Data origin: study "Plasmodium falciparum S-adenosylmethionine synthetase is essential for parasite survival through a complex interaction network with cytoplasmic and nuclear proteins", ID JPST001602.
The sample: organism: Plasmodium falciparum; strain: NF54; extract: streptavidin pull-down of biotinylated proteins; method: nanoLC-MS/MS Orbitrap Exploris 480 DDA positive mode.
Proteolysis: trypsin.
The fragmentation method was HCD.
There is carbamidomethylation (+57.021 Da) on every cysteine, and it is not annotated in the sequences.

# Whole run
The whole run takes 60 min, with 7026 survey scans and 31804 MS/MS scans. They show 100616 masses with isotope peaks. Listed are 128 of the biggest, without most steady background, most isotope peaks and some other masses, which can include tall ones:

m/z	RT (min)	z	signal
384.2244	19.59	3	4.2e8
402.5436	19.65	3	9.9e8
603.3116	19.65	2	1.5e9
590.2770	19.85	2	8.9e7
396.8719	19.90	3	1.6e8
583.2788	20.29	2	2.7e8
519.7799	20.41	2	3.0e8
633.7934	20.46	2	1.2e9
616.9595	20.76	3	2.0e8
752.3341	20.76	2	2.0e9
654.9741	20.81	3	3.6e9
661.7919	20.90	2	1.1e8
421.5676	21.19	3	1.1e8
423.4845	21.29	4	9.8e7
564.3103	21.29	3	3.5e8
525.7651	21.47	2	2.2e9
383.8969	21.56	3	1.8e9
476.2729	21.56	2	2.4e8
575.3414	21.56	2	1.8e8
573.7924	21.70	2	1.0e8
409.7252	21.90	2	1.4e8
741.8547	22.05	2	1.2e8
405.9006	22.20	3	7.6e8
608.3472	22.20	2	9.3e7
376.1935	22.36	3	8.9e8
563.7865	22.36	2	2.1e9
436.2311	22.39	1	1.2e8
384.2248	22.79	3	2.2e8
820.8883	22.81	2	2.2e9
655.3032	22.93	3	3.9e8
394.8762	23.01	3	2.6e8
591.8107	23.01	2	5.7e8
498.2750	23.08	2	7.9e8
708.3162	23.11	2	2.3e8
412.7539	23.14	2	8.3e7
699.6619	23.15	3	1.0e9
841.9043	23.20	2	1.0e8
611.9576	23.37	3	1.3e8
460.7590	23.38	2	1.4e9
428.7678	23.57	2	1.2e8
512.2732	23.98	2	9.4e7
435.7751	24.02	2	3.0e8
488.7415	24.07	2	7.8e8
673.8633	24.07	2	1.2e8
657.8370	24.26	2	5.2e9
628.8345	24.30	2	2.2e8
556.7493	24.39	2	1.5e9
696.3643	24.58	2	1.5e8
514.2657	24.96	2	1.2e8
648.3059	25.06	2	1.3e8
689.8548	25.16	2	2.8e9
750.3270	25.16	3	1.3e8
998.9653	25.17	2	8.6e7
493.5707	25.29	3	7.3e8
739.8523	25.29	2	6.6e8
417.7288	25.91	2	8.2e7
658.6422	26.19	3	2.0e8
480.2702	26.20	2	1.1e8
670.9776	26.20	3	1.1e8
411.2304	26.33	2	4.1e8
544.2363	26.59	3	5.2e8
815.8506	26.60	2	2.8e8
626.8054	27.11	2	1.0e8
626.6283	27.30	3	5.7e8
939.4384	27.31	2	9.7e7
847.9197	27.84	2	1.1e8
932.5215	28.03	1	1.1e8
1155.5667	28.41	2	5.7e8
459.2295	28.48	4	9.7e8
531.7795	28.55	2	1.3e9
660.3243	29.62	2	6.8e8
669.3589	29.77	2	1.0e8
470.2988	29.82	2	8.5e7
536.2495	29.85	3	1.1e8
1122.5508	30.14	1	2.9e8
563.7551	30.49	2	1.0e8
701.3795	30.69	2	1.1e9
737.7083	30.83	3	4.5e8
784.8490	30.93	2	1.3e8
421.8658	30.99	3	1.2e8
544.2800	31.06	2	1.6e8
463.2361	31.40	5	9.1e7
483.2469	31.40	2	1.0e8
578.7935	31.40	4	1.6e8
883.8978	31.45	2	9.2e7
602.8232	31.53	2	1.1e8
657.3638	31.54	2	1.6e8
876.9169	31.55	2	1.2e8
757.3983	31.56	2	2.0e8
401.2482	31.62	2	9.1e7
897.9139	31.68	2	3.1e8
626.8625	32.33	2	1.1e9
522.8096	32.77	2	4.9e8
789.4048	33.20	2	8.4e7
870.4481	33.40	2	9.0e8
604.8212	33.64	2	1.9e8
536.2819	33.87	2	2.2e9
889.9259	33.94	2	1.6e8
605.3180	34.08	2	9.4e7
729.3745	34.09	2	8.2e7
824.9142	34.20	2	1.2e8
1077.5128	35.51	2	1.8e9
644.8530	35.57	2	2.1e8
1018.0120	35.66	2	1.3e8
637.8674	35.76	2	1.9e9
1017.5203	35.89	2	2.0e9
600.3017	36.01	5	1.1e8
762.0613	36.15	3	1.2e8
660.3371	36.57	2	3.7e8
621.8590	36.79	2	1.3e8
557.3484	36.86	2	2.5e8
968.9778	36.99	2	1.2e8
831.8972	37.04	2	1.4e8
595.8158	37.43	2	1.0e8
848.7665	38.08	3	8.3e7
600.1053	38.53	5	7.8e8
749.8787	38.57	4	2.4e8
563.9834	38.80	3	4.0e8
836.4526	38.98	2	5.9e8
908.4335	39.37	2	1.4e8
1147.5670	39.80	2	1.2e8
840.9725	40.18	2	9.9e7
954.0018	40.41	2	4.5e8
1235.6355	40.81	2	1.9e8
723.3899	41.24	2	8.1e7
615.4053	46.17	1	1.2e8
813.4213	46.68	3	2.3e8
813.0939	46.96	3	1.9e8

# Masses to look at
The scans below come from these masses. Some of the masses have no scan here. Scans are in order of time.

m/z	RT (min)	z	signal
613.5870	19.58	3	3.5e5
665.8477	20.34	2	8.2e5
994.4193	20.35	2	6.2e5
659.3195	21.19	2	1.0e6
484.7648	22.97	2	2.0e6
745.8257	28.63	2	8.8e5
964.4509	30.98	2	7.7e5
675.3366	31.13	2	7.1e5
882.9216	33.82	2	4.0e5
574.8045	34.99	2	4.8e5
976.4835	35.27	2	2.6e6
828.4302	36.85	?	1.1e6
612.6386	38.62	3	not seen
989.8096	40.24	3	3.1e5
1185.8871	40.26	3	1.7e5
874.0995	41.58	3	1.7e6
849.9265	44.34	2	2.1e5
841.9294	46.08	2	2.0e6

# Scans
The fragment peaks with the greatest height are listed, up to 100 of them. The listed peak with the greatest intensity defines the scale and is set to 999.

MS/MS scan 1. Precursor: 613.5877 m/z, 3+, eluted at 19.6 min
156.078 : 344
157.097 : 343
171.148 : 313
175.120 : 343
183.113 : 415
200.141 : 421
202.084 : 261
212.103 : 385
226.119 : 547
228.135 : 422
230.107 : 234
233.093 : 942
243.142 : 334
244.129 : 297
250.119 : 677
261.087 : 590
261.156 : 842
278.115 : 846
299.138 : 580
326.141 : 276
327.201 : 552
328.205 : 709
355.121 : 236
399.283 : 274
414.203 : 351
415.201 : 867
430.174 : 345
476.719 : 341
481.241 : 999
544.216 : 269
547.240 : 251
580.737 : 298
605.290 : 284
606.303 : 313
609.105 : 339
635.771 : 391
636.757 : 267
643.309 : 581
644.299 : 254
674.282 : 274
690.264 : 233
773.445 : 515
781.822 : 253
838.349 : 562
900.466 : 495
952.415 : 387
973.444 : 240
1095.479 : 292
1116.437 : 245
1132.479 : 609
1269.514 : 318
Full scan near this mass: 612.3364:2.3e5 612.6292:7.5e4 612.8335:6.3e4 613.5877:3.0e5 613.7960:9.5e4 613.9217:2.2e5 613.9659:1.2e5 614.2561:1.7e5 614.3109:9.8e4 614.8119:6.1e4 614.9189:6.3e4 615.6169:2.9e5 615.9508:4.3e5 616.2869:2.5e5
Leading candidate: YNYEHYENNMGYNK
Match probability: 0.90
Lower-ranked matches: none found
Annotation: 261.156 = y2, 481.241 = y4, 1132.479 = y9, 838.349 = y13++, 278.115 = b2, 244.129 = y2-NH3, 261.087 = b2-NH3, 690.264 = b5-NH3, 250.119 = a2, 430.174 = internal-YEH, 544.216 = internal-NYEH

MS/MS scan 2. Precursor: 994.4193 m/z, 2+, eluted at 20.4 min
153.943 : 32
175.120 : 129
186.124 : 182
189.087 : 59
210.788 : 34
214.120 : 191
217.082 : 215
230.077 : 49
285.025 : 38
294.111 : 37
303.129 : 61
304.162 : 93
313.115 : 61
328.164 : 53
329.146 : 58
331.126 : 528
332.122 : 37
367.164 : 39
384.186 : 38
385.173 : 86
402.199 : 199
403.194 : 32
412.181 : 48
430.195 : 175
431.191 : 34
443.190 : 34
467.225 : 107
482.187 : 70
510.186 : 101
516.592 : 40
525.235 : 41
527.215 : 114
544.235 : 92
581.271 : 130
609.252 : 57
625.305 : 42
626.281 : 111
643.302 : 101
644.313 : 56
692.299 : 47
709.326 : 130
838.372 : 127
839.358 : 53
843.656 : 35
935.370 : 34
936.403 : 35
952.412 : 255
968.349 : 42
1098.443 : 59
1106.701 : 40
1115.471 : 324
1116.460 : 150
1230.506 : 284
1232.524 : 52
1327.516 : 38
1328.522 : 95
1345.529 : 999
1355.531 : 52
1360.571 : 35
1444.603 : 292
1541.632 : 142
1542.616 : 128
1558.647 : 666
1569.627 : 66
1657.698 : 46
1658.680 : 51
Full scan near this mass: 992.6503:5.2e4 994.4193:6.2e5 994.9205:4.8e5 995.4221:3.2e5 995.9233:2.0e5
Leading candidate: TDNVNVDDYNEQNYER
Match probability: 0.99
Lower-ranked matches: none found
Annotation: 175.120 = y1, 304.162 = y2, 467.225 = y3, 581.271 = y4, 709.326 = y5, 838.372 = y6, 952.412 = y7, 1115.471 = y8, 1230.506 = y9, 1345.529 = y10, 1444.603 = y11, 1558.647 = y12, 1657.698 = y13, 217.082 = b2, 331.126 = b3, 430.195 = b4, 544.235 = b5, 643.302 = b6, 692.299 = y5-NH3, 1098.443 = y8-NH3, 1327.516 = y10-H2O, 1328.522 = y10-NH3, 1541.632 = y12-NH3, 313.115 = b3-H2O, 412.181 = b4-H2O, 527.215 = b5-NH3, 626.281 = b6-NH3, 189.087 = a2, 303.129 = a3, 402.199 = a4, 186.124 = internal-NV-CO, 214.120 = internal-NV, 230.077 = internal-DN, 328.164 = internal-NVN, 329.146 = internal-DNV, 443.190 = internal-DNVN

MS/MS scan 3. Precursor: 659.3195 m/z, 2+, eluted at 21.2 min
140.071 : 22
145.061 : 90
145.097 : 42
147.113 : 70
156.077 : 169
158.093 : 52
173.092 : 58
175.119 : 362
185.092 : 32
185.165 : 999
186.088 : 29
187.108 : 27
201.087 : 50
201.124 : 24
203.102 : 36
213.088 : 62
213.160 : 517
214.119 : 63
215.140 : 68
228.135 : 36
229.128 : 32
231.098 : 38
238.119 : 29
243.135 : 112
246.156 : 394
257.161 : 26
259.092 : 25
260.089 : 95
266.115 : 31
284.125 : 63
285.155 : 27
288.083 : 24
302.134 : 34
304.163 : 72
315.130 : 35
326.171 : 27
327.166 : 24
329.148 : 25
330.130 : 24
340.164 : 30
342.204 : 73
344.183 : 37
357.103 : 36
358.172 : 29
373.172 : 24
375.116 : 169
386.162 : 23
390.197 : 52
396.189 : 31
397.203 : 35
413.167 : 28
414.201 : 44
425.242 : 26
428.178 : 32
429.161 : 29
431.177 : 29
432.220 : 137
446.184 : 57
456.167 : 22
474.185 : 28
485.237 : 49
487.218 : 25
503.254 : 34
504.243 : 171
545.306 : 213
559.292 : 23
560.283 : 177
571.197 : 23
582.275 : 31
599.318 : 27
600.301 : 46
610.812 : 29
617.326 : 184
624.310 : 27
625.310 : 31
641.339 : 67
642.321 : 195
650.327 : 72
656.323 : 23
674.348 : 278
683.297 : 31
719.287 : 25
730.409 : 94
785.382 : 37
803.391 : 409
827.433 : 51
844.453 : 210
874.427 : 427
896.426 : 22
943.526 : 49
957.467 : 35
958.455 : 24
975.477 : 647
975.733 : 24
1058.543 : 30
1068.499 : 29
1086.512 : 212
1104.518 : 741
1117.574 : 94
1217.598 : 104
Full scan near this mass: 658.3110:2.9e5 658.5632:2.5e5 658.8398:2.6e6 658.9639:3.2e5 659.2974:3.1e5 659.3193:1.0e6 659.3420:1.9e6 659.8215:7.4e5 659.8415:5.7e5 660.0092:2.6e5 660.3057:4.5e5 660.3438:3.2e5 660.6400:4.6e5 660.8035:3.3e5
Leading candidate: SGDDVNLINNEK
Match probability: 0.99
Lower-ranked matches: none found
Annotation: 147.113 = y1, 390.197 = y3, 504.243 = y4, 617.326 = y5, 730.409 = y6, 844.453 = y7, 943.526 = y8, 1058.543 = y9, 145.061 = b2, 260.089 = b3, 375.116 = b4, 474.185 = b5, 373.172 = y3-NH3, 487.218 = y4-NH3, 599.318 = y5-H2O, 600.301 = y5-NH3, 827.433 = y7-NH3, 357.103 = b4-H2O, 571.197 = b6-NH3, 683.297 = b7-H2O
Likely also present: VLETAEEIQER, charge 2, m/z 658.84; its peaks: 175.119 = y1, 213.160 = b2, 304.163 = y2, 342.204 = b3, 432.220 = y3, 545.306 = y4, 674.348 = y5, 803.391 = y6, 874.427 = y7, 975.477 = y8, 1104.518 = y9, 1217.598 = y10

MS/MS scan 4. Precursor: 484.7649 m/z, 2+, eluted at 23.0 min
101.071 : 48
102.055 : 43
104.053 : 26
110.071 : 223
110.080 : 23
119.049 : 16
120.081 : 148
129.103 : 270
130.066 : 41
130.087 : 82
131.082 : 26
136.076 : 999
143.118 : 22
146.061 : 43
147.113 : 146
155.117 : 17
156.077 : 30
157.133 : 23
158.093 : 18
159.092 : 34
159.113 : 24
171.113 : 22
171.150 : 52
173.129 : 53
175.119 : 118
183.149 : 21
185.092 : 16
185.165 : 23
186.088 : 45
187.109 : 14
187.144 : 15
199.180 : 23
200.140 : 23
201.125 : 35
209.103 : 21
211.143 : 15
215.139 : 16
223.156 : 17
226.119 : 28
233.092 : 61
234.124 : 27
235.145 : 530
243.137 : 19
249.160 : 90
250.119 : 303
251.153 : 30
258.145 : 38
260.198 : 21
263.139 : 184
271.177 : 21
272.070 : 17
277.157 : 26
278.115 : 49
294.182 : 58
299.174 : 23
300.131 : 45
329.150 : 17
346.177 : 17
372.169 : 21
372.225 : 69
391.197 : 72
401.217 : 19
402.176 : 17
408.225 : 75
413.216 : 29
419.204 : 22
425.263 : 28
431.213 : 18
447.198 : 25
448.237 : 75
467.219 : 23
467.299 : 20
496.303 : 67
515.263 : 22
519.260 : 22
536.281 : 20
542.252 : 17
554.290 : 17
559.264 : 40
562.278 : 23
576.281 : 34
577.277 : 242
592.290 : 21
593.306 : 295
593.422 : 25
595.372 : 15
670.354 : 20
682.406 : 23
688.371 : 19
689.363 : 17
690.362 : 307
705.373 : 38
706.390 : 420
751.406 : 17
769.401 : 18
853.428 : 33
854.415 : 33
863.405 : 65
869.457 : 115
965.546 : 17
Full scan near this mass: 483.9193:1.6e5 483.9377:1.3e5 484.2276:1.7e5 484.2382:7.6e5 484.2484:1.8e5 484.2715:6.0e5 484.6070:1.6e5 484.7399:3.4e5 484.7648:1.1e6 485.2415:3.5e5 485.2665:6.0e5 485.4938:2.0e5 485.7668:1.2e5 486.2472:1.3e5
Leading candidate: VYIGQNFK
Match probability: 0.99
Lower-ranked matches: none found
Annotation: 147.113 = y1, 294.182 = y2, 408.225 = y3, 536.281 = y4, 593.306 = y5, 706.390 = y6, 869.457 = y7, 263.139 = b2, 129.103 = y1-H2O, 130.087 = y1-NH3, 277.157 = y2-NH3, 391.197 = y3-NH3, 519.260 = y4-NH3, 576.281 = y5-NH3, 689.363 = y6-NH3, 235.145 = a2, 143.118 = internal-IG-CO, 158.093 = internal-GQ-CO, 171.113 = internal-IG, 186.088 = internal-GQ, 299.174 = internal-IGQ, 300.131 = internal-GQN, 413.216 = internal-IGQN, 447.198 = internal-GQNF, 101.071 = Imm-Q, 120.081 = Imm-F, 136.076 = Imm-Y

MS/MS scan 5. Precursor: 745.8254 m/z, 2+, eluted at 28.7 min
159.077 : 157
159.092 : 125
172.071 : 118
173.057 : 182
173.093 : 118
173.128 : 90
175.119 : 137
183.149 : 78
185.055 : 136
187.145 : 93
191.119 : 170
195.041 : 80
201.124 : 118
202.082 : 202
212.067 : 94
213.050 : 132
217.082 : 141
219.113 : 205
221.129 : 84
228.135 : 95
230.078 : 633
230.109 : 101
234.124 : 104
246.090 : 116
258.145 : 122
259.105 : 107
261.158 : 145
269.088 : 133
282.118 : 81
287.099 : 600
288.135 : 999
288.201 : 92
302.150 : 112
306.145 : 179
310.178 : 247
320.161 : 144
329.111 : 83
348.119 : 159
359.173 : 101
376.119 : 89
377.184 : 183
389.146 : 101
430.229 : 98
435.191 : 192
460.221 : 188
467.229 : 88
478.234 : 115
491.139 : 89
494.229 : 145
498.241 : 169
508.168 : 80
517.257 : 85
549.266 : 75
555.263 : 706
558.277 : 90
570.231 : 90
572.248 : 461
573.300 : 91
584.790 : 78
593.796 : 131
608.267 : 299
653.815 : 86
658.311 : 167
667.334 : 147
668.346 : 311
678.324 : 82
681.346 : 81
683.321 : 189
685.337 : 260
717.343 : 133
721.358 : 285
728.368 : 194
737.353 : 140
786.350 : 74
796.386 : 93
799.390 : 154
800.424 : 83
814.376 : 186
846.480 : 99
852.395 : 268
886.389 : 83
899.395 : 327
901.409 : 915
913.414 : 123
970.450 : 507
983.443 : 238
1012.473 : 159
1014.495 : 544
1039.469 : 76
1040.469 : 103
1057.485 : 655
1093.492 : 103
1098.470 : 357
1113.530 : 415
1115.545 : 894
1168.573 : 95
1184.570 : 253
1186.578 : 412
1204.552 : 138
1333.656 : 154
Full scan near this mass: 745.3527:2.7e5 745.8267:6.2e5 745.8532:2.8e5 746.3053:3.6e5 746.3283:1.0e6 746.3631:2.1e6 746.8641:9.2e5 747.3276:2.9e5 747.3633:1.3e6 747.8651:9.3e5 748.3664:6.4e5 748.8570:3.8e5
Leading candidate: DGNFSGNMIGGMYK
Match probability: 0.99
Lower-ranked matches: none found
Annotation: 310.178 = y2, 498.241 = y4, 555.263 = y5, 668.346 = y6, 799.390 = y7, 970.450 = y9, 1057.485 = y10, 1204.552 = y11, 173.057 = b2, 287.099 = b3, 1039.469 = y10-H2O, 1040.469 = y10-NH3, 269.088 = b3-H2O, 259.105 = a3, 228.135 = internal-IGG, 246.090 = internal-GGM
Likely also present: DNYDMMINSMEK, charge 2, m/z 745.80; its peaks: 230.078 = b2, 494.229 = y4, 508.168 = b4, 721.358 = y6, 852.395 = y7, 983.443 = y8, 1098.470 = y9

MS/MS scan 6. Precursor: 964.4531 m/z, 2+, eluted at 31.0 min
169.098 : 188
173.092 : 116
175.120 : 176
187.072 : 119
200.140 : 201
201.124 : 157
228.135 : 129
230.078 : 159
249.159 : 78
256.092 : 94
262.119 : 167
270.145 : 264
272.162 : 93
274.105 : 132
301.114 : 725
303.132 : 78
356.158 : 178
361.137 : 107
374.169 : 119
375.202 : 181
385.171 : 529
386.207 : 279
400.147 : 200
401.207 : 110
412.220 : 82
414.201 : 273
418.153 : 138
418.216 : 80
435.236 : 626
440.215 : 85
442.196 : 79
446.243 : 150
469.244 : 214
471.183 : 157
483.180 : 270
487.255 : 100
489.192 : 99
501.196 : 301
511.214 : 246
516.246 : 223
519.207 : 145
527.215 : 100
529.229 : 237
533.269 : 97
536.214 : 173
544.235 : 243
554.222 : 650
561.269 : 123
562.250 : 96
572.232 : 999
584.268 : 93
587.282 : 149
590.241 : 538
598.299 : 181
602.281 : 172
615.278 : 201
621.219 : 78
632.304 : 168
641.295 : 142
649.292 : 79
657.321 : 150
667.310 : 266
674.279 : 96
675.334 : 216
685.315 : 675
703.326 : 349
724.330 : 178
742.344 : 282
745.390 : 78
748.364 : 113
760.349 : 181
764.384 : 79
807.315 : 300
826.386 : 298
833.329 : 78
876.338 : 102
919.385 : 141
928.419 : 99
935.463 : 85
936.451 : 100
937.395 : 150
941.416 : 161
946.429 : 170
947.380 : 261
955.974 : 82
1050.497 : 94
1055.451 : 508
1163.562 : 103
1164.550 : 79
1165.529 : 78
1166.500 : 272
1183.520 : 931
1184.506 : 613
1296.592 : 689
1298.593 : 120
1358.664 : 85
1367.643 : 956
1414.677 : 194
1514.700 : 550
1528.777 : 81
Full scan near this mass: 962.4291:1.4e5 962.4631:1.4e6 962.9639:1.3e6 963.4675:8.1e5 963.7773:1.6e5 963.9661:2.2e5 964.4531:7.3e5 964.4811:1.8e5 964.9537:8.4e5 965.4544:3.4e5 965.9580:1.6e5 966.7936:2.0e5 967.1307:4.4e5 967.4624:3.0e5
Leading candidate: ADNLFAIQNDNNYPYR
Match probability: 0.99
Lower-ranked matches: none found
Annotation: 175.120 = y1, 435.236 = y3, 598.299 = y4, 826.386 = y6, 941.416 = y7, 1055.451 = y8, 1183.520 = y9, 1296.592 = y10, 1367.643 = y11, 1514.700 = y12, 187.072 = b2, 301.114 = b3, 414.201 = b4, 561.269 = b5, 632.304 = b6, 745.390 = b7, 418.216 = y3-NH3, 1166.500 = y9-NH3, 544.235 = b5-NH3, 615.278 = b6-NH3, 386.207 = a4, 375.202 = internal-NLF, 446.243 = internal-NLFA

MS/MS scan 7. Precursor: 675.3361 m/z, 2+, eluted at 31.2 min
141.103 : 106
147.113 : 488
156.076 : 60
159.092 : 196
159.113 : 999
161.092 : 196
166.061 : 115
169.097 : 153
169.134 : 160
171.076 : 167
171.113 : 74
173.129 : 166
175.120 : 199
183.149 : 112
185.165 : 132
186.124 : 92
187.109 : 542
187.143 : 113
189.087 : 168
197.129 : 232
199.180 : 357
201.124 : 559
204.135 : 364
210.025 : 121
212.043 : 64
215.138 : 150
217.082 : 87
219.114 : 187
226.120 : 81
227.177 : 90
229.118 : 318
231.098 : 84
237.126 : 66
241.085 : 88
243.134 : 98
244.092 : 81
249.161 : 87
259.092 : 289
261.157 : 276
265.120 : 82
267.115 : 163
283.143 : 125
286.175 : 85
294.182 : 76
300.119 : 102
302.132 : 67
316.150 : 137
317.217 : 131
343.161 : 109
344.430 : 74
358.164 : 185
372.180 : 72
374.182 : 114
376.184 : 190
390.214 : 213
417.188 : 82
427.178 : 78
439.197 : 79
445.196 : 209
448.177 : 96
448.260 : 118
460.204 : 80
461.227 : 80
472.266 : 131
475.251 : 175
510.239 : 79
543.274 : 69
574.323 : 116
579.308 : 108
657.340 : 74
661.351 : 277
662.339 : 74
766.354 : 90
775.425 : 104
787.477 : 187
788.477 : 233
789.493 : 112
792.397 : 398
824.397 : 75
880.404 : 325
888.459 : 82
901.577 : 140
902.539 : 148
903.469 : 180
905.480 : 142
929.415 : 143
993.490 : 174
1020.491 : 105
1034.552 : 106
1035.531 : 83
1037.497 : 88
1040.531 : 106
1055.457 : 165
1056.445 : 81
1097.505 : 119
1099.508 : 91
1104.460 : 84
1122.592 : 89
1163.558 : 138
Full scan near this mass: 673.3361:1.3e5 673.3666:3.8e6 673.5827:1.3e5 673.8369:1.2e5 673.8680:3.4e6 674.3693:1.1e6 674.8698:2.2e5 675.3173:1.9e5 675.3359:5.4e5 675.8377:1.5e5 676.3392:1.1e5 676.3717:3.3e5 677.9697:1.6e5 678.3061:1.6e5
Leading candidate: SVEEIMSVVDNK
Match probability: 0.99
Lower-ranked matches: none found
Annotation: 147.113 = y1, 261.157 = y2, 376.184 = y3, 475.251 = y4, 574.323 = y5, 661.351 = y6, 792.397 = y7, 905.480 = y8, 1163.558 = y10, 187.109 = b2, 316.150 = b3, 445.196 = b4, 888.459 = y8-NH3, 169.097 = b2-H2O, 427.178 = b4-H2O, 159.113 = a2, 286.175 = internal-SVV, 358.164 = internal-VEE, 372.180 = internal-EEI

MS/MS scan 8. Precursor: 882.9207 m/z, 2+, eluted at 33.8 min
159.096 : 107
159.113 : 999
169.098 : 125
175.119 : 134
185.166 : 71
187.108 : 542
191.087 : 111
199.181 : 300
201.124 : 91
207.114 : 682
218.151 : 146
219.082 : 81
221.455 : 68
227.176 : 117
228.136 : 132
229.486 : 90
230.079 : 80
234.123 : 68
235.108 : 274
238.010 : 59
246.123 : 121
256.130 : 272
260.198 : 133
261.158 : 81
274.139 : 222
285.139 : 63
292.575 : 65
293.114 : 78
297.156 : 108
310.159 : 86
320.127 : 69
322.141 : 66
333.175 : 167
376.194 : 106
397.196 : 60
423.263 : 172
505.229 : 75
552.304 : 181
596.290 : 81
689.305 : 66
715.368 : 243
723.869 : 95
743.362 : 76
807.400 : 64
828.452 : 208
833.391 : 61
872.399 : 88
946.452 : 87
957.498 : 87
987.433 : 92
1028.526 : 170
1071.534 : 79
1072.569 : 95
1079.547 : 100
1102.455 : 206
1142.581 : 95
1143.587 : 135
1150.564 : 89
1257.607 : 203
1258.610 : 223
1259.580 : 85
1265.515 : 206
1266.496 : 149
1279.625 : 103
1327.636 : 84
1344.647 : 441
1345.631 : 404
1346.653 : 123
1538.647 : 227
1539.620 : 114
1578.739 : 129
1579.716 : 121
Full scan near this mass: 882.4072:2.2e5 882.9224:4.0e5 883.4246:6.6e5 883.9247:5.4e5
Leading candidate: SVSFSN(+0.98)NAELYEYIK
Match probability: 0.95
Lower-ranked matches: SVSFSNN(+0.98)AELYEYIK (0.05)
Positional isomers that this scan does not fully resolve.
Annotation under the best match: 260.198 = y2, 423.263 = y3, 552.304 = y4, 715.368 = y5, 828.452 = y6, 957.498 = y7, 1028.526 = y8, 1142.581 = y9, 1257.607 = y10, 1344.647 = y11, 1578.739 = y13, 187.108 = b2, 274.139 = b3, 169.098 = b2-H2O, 256.130 = b3-H2O, 159.113 = a2, 322.141 = internal-SFS, 1143.587 = y9 M+1, 1258.610 = y10 M+1

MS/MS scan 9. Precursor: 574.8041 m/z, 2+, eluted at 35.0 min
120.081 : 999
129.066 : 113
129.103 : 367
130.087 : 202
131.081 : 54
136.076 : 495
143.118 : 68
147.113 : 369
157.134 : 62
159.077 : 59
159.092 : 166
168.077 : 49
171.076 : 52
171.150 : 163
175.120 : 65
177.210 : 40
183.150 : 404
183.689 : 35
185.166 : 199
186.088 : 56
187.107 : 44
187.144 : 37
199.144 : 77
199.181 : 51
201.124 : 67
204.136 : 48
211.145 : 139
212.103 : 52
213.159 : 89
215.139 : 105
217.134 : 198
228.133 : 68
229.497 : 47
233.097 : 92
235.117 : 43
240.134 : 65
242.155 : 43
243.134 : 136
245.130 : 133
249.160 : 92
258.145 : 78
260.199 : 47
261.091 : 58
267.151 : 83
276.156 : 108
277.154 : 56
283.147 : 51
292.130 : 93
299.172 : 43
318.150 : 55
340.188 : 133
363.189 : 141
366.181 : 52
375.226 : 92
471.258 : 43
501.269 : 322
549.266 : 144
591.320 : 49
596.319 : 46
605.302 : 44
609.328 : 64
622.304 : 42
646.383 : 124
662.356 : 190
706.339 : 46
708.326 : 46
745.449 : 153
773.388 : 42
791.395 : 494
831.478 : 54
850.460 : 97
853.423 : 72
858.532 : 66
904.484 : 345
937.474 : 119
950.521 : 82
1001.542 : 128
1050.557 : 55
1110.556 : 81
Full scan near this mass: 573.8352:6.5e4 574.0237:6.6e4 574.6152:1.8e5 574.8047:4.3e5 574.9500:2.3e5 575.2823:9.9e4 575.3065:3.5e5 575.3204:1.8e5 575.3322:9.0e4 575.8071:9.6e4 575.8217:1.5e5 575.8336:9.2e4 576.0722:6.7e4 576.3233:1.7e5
Leading candidate: FPIEIWSEK
Match probability: 0.99
Lower-ranked matches: none found
Annotation: 147.113 = y1, 276.156 = y2, 363.189 = y3, 549.266 = y4, 662.356 = y5, 791.395 = y6, 904.484 = y7, 1001.542 = y8, 501.269 = y8++, 245.130 = b2, 129.103 = y1-H2O, 130.087 = y1-NH3, 258.145 = y2-H2O, 773.388 = y6-H2O, 217.134 = a2, 183.150 = internal-PI-CO, 211.145 = internal-PI, 215.139 = internal-IE-CO, 243.134 = internal-IE, 340.188 = internal-PIE, 120.081 = Imm-F, 159.092 = Imm-W

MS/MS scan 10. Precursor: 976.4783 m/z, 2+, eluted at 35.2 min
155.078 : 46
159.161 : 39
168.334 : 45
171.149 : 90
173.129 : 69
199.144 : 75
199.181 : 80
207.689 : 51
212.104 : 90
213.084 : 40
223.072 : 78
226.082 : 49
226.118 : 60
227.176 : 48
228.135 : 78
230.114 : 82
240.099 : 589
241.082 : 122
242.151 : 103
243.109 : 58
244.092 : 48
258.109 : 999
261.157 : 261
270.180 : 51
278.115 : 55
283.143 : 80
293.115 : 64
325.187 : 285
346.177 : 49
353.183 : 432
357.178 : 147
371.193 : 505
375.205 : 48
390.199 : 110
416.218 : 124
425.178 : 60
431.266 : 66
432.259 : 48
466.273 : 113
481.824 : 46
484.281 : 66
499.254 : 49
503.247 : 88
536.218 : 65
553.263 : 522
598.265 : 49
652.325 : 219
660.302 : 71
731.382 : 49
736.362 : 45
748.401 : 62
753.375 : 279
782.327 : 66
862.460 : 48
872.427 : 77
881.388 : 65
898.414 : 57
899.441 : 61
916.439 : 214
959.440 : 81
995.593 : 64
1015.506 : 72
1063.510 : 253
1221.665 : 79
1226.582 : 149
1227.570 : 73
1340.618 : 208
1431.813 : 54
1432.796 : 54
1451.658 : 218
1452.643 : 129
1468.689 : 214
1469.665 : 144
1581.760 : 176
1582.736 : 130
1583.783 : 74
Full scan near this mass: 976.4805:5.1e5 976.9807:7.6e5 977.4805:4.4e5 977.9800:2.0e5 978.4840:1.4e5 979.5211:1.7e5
Leading candidate: EQIIQNYFYTVYENK
Match probability: 0.99
Lower-ranked matches: none found
Annotation: 261.157 = y2, 390.199 = y3, 553.263 = y4, 652.325 = y5, 753.375 = y6, 916.439 = y7, 1063.510 = y8, 1226.582 = y9, 1340.618 = y10, 1468.689 = y11, 1581.760 = y12, 258.109 = b2, 371.193 = b3, 484.281 = b4, 736.362 = y6-NH3, 1451.658 = y11-NH3, 240.099 = b2-H2O, 241.082 = b2-NH3, 353.183 = b3-H2O, 466.273 = b4-H2O, 872.427 = b7-NH3, 230.114 = a2, 199.181 = internal-II-CO, 226.082 = internal-EN-H2O, 227.176 = internal-II, 242.151 = internal-QI, 243.109 = internal-QN, 244.092 = internal-EN, 278.115 = internal-NY, 293.115 = internal-YE

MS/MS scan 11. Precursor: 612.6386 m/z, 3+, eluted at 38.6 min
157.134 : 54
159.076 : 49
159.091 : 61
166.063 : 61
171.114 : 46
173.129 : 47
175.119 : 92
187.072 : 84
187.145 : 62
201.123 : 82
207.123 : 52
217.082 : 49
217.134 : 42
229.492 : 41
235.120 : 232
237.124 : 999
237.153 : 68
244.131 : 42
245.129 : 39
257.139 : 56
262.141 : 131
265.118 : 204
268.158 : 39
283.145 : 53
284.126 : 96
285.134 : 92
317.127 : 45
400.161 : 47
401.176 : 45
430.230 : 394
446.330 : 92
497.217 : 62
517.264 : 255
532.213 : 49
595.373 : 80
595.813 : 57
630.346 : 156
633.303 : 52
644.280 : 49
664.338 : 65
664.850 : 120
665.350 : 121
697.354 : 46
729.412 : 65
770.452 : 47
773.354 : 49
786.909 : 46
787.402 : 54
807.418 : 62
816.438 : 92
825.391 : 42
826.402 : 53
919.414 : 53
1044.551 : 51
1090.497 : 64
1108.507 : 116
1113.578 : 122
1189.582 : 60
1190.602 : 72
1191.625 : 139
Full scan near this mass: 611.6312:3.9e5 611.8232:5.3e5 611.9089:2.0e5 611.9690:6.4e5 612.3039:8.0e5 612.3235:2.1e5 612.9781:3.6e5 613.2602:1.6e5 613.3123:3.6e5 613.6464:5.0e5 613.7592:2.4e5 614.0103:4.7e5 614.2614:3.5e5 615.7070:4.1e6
Leading candidate: unknown

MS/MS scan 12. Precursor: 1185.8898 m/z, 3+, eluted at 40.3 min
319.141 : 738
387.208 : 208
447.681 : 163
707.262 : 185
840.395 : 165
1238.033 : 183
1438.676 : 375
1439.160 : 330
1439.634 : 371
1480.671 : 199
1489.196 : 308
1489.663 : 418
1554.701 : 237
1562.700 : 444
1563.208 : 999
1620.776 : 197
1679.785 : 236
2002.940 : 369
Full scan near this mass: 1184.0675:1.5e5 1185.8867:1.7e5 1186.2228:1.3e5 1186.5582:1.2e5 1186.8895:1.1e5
Leading candidate: unidentified

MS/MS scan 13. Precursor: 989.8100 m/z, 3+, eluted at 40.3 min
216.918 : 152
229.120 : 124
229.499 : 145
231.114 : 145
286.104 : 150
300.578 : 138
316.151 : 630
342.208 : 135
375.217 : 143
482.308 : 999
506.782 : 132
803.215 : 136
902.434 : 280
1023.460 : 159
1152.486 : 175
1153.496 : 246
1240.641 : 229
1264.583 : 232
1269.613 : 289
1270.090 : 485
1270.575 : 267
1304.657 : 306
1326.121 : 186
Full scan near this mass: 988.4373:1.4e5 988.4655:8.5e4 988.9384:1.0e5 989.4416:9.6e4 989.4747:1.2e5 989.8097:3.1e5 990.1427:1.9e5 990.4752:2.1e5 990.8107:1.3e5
Leading candidate: SDIIDYDDLLFTNHPSIELM(+15.99)ENLDK at M+1
Match probability: 0.60
Lower-ranked matches: other (0.40)
Annotation: 375.217 = y3, 1304.657 = y11, 902.434 = y15++, 1269.613 = y21++, 1326.121 = y22++, 316.151 = b3, 1240.641 = y11-CH4SO

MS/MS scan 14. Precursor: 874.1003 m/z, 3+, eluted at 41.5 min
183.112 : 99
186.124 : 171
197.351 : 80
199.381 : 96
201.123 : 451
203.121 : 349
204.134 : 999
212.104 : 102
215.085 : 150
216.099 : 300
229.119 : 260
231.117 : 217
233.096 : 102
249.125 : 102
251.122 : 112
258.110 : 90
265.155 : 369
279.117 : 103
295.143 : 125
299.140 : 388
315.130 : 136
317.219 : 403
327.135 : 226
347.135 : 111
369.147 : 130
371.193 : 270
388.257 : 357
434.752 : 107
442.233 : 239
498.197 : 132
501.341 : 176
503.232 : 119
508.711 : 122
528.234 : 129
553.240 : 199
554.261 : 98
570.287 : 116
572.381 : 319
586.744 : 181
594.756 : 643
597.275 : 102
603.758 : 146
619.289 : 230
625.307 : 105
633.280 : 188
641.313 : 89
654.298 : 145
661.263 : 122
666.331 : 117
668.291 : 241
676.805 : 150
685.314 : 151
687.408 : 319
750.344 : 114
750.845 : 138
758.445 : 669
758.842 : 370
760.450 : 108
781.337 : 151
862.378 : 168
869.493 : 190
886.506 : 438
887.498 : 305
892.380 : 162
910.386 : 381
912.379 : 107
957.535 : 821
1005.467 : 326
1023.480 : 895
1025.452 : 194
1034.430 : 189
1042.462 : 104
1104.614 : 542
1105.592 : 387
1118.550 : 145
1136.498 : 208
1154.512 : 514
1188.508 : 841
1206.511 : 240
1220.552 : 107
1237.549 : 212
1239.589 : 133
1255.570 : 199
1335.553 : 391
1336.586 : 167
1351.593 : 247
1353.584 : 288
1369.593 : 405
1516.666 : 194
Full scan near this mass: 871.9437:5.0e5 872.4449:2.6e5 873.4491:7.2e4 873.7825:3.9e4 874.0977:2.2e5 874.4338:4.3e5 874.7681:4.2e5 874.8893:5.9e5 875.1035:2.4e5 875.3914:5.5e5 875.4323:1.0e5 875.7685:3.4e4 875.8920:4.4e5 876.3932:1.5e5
Leading candidate: EVVSNHDELMTNFFAQADALAIGK
Match probability: 0.99
Lower-ranked matches: none found
Annotation: 204.134 = y2, 317.219 = y3, 388.257 = y4, 501.341 = y5, 572.381 = y6, 687.408 = y7, 758.445 = y8, 886.506 = y9, 957.535 = y10, 1104.614 = y11, 229.119 = b2, 666.331 = b6, 781.337 = b7, 910.386 = b8, 1023.480 = b9, 1154.512 = b10, 1255.570 = b11, 1369.593 = b12, 685.314 = b12++, 1516.666 = b13, 758.842 = b13++, 186.124 = y2-H2O, 434.752 = y9-H2O++, 892.380 = b8-H2O, 1005.467 = b9-H2O, 503.232 = b9-H2O++, 1136.498 = b10-H2O, 1237.549 = b11-H2O, 619.289 = b11-H2O++, 1351.593 = b12-H2O, 676.805 = b12-NH3++, 201.123 = a2, 215.085 = internal-MT-H2O, 216.099 = internal-TN, 233.096 = internal-MT, 258.110 = internal-ADA, 295.143 = internal-FF, 315.130 = internal-QAD, 371.193 = internal-ADAL

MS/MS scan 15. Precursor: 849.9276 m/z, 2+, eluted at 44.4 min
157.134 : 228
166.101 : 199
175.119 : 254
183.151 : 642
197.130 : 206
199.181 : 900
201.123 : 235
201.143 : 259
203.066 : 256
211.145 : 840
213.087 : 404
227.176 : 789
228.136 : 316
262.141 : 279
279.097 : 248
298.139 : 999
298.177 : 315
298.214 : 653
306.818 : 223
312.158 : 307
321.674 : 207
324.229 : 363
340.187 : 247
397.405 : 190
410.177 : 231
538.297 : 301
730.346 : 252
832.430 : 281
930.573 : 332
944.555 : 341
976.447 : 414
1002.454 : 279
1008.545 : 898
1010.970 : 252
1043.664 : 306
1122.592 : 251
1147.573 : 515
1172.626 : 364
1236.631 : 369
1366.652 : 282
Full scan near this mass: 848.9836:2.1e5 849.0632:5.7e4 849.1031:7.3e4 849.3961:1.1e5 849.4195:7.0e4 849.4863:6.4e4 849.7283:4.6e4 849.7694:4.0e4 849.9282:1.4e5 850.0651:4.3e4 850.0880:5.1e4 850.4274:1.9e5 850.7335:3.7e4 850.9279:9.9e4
Leading candidate: DSLFNNPLM(+15.99)ILYDK
Match probability: 0.90
Lower-ranked matches: none found
Annotation: 262.141 = y2, 538.297 = y4, 1008.545 = y8, 1122.592 = y9, 1236.631 = y10, 203.066 = b2, 944.555 = y8-CH4SO, 298.139 = b3-H2O

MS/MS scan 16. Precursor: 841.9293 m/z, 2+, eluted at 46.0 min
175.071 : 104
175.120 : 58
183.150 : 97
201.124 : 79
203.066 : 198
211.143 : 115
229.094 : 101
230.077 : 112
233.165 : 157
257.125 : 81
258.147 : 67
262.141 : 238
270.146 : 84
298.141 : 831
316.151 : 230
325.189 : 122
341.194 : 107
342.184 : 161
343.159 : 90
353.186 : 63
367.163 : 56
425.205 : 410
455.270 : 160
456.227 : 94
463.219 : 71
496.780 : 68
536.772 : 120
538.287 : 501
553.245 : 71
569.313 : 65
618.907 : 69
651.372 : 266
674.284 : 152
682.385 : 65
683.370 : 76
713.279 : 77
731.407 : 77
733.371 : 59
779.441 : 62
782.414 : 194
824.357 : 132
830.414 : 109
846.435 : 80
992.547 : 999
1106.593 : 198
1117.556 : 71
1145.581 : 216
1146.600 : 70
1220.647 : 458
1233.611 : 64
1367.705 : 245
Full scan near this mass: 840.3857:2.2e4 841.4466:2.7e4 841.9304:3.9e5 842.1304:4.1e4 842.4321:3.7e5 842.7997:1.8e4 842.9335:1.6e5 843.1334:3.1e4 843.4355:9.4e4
Relative to scan 15, the neutral mass is about 16.00 Da lighter. The peaks in common include that scan's b2, y2 and y4. Moved by the same mass: that scan's y8 to 992.547, y9 to 1106.593, y10 to 1220.647.
Leading candidate: DSLFNNPLMILYDK
Match probability: 0.99
Lower-ranked matches: none found
Annotation: 262.141 = y2, 425.205 = y3, 538.287 = y4, 651.372 = y5, 782.414 = y6, 992.547 = y8, 496.780 = y8++, 1106.593 = y9, 1220.647 = y10, 1367.705 = y11, 203.066 = b2, 316.151 = b3, 463.219 = b4, 1145.581 = b10, 298.141 = b3-H2O, 674.284 = b6-NH3, 175.071 = a2, 183.150 = internal-PL-CO, 201.124 = internal-SL, 211.143 = internal-PL, 229.094 = internal-NN, 325.189 = internal-NPL, 342.184 = internal-PLM, 455.270 = internal-PLMI, 456.227 = internal-NPLM

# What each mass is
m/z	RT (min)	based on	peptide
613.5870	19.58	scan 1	YNYEHYENNMGYNK
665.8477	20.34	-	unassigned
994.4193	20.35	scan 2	TDNVNVDDYNEQNYER
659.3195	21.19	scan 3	SGDDVNLINNEK
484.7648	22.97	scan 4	VYIGQNFK
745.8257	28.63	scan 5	DGNFSGNMIGGMYK
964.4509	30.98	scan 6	ADNLFAIQNDNNYPYR
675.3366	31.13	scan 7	SVEEIMSVVDNK
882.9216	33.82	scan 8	SVSFSN(+0.98)NAELYEYIK (site uncertain)
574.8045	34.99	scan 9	FPIEIWSEK
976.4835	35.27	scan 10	EQIIQNYFYTVYENK
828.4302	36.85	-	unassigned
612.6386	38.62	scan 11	unassigned
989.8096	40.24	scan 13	SDIIDYDDLLFTNHPSIELM(+15.99)ENLDK at M+1 (uncertain)
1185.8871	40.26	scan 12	unassigned
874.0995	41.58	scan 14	EVVSNHDELMTNFFAQADALAIGK
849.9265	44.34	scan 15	DSLFNNPLM(+15.99)ILYDK
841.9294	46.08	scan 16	DSLFNNPLMILYDK